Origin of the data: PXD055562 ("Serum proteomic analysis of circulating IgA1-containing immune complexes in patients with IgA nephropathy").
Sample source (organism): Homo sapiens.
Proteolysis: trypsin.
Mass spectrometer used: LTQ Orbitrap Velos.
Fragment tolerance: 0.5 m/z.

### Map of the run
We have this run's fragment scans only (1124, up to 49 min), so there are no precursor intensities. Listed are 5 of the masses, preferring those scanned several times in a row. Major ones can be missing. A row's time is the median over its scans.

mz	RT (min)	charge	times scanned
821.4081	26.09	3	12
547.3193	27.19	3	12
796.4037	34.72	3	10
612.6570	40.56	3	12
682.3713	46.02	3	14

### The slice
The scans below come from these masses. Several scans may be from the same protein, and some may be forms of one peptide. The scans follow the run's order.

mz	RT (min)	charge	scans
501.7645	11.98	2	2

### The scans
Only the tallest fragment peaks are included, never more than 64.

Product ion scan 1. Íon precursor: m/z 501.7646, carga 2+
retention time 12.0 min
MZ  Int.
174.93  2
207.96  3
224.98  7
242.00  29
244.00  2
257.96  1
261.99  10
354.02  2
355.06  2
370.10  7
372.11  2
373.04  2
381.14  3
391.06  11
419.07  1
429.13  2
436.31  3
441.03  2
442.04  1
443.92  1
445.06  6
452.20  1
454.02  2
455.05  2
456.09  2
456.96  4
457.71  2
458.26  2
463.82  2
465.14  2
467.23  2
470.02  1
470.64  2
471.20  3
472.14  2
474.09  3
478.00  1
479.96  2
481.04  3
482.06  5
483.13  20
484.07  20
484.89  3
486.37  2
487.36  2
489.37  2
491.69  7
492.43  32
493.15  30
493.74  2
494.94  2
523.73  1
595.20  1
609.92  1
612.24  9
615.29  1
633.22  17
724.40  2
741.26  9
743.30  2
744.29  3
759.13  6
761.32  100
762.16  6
Ranking:
#1 QLLQEESR 85%
Source protein: Myomegalin (PDE4DIP, Q5VU43)
Identified fragments: 224.98 = b2-NH3; 242.00 = b2; 261.99 = y2; 381.14 = y6²⁺; 391.06 = y3; 483.13 = b4; 492.43 = p-H2O²⁺; 612.24 = b5; 741.26 = b6; 744.29 = y6-NH3; 761.32 = y6; 762.16 = y6 M+1

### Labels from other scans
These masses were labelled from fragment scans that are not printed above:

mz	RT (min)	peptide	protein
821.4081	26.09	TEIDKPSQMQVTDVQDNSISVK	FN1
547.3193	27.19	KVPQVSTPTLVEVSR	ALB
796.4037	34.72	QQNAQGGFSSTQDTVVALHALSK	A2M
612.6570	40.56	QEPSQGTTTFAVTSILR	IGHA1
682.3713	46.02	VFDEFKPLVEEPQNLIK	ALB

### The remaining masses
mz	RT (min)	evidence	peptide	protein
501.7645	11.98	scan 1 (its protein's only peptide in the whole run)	QLLQEESR	PDE4DIP (rests on one peptide)